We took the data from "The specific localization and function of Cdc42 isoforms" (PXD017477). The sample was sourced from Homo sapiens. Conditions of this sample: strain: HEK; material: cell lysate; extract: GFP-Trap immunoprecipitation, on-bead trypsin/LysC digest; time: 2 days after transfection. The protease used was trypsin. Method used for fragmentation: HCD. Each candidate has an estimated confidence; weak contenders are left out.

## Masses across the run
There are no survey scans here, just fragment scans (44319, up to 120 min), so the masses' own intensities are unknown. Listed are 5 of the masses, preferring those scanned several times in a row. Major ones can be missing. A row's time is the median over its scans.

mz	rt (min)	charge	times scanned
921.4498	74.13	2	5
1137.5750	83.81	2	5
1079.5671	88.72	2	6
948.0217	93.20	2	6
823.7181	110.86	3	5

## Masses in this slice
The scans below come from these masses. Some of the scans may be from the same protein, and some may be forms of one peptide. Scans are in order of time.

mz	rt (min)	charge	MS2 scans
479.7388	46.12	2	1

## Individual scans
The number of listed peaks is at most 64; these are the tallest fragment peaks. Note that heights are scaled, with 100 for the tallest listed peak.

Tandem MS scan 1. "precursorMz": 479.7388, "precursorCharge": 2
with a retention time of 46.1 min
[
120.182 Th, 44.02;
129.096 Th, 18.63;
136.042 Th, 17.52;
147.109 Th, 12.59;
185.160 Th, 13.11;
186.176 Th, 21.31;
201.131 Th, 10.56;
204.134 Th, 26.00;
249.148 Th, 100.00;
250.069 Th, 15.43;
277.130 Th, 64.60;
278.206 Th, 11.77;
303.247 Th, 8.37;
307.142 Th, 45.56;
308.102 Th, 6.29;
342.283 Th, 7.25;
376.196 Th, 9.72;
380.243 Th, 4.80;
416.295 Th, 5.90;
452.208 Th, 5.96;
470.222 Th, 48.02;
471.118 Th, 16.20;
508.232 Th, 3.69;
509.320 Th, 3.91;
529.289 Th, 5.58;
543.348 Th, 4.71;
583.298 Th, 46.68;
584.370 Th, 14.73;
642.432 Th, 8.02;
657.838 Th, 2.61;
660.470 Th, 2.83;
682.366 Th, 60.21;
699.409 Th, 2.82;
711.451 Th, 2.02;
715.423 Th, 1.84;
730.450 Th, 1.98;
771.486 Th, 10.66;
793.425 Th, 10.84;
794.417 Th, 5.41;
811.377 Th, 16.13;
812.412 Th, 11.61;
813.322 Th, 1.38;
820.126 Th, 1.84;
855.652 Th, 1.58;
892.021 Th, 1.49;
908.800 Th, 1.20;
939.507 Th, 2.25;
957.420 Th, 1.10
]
Leading candidate: FEVLYCGK (confidence 90%)
Source protein: TBC1 domain family member 4 (TBC1D4, O60343)
Labelled peaks: y(1) (147.109) | y(2) (204.134) | y(3) (307.142) | y(4) (470.222) | y(5) (583.298) | y(6) (682.366) | y(7) (811.377) | b(2) (277.130) | b(3) (376.196) | y(7)-H2O (793.425) | y(7)-H2O 13C (794.417)

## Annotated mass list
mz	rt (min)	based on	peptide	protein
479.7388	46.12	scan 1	FEVLYCGK	TBC1D4